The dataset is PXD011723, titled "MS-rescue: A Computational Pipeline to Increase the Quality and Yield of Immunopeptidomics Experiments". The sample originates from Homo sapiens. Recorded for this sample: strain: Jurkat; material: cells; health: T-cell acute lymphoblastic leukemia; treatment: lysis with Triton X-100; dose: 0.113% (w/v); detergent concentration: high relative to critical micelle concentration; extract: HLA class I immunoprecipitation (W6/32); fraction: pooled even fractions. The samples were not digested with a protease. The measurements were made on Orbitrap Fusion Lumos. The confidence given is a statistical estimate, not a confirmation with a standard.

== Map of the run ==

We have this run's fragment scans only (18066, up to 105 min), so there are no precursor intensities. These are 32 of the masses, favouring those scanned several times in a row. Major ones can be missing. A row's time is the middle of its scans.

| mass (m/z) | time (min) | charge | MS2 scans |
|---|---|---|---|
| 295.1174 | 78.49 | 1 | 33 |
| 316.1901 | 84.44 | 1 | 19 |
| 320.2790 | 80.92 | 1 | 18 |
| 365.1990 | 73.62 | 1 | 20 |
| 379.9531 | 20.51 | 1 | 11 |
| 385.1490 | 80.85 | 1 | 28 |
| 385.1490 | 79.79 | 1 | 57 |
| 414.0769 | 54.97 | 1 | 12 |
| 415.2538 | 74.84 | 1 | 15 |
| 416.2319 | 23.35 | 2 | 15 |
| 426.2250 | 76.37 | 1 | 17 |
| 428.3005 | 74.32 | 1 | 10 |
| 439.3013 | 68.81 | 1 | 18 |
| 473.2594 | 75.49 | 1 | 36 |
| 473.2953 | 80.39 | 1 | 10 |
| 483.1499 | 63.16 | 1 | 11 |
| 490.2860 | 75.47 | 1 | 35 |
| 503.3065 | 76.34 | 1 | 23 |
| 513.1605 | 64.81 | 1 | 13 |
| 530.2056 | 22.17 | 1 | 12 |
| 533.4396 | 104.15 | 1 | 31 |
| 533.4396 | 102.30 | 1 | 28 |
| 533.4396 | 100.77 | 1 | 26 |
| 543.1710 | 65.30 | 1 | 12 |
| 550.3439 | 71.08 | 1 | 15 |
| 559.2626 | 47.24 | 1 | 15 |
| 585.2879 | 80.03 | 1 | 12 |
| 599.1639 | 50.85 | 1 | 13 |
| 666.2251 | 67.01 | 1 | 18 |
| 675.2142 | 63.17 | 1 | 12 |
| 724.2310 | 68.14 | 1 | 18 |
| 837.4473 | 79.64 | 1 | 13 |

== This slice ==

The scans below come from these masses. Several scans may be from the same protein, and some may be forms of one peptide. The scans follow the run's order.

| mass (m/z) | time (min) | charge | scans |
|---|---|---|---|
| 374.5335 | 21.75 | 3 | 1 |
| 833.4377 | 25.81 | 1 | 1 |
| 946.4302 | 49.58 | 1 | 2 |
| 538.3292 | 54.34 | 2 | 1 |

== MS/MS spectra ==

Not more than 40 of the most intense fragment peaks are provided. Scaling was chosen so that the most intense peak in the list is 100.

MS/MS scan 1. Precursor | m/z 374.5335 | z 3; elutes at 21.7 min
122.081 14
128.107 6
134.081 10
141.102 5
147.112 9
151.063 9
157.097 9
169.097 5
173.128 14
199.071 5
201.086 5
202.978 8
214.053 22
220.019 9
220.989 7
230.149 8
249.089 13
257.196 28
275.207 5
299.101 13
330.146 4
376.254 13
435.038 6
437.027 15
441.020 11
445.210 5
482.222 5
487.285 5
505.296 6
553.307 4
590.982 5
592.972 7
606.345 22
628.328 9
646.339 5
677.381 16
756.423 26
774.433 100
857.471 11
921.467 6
Leading candidate: VTM[+15.9949]PATETKK
Probability correct: 99%
Also possible: none in contention
Annotated peaks: y7 at 774.433 | y2-H2O at 257.196 | y7-H2O at 756.423 | y5 at 606.345 | y6 at 677.381 | a2 at 173.128 | int TM[+15.9949] at 249.089 | y3 at 376.254 | y8-CH4SO at 857.471 | y1 at 147.112 | int PATETK at 628.328 | int TK at 230.149 | y4 at 505.296 | y8 at 921.467 | b4 at 445.210 | int PA at 169.097 | int PA-CO at 141.102 | y2 at 275.207 | y4-H2O at 487.285 | b3-H2O at 330.146

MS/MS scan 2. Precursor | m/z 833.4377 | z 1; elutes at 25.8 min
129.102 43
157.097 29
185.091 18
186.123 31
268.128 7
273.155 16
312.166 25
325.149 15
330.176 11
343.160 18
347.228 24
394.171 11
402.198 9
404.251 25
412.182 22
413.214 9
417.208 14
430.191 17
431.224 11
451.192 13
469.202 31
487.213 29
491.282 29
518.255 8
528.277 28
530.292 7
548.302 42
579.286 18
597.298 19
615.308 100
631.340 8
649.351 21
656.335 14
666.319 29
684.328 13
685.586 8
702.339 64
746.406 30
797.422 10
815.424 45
Leading candidate: SPTGSGKSL
Probability correct: 99%
Also possible: none in contention
Annotated peaks: b7 at 615.308 | b8 at 702.339 | parent-H2O at 815.424 | y6 at 548.302 | int GK at 186.123 | b6-H2O at 469.202 | y8 at 746.406 | a2 at 157.097 | b6 at 487.213 | y5 at 491.282 | int PTGSGK at 528.277 | y4 at 404.251 | y3 at 347.228 | b5-H2O at 412.182 | y7 at 649.351 | b7-H2O at 597.298 | b2 at 185.091 | b4 at 343.160 | b5 at 430.191 | int SGK at 273.155 | b4-H2O at 325.149 | b8-H2O at 684.328 | int GSGK at 330.176 | a5 at 402.198 | y7-H2O at 631.340 | y6-H2O at 530.292

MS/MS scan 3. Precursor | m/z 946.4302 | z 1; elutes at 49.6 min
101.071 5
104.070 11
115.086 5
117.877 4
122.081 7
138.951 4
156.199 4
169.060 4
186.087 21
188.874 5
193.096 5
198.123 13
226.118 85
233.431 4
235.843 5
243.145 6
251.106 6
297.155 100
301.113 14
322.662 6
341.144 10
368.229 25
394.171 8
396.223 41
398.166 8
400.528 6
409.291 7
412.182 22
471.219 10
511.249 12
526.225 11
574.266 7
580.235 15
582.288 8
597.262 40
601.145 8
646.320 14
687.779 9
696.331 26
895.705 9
Leading candidate: NADPQAVTM
Probability correct: 99%
Also possible: none in contention
Annotated peaks: int PQA at 297.155 | int PQAV at 396.223 | b6 at 597.262 | b7 at 696.331 | int ADPQ at 412.182 | b2 at 186.087 | b6-NH3 at 580.235 | b3 at 301.113 | y6 at 646.320 | b5 at 526.225 | int DPQ at 341.144 | b4 at 398.166 | y2 at 251.106 | Q immonium at 101.071

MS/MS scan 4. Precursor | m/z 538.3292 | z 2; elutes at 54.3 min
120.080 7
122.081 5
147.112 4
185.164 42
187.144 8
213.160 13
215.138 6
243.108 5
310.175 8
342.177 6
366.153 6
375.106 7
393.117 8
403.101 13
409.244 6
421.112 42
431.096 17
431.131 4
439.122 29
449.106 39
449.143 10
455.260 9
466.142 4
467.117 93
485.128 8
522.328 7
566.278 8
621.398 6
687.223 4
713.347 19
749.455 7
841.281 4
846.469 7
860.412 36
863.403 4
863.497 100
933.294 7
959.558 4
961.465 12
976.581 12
Leading candidate: LVAGNVYIVK
Probability correct: 90%
Also possible: none in contention
Annotated peaks: y8 at 863.497 | a2 at 185.164 | b2 at 213.160 | b5 at 455.260 | y8-NH3 at 846.469 | y4 at 522.328 | int VAGN at 342.177 | y5 at 621.398 | int AGN at 243.108 | y1 at 147.112

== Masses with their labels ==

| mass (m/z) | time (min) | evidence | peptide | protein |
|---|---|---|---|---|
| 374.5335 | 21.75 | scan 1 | VTM[+15.9949]PATETKK | MAGED2 |
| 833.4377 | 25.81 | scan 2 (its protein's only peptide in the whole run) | SPTGSGKSL | BRIP1 (rests on one peptide) |
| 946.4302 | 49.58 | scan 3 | NADPQAVTM | MAGED2 |
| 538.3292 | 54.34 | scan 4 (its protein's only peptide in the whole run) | LVAGNVYIVK | PRTG (rests on one peptide) |

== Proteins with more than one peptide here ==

- Scans 1 and 3: 2 peptides of Melanoma-associated antigen D2 (MAGED2, Q9UNF1). These scans cover residues 110-125 of its 606 residues.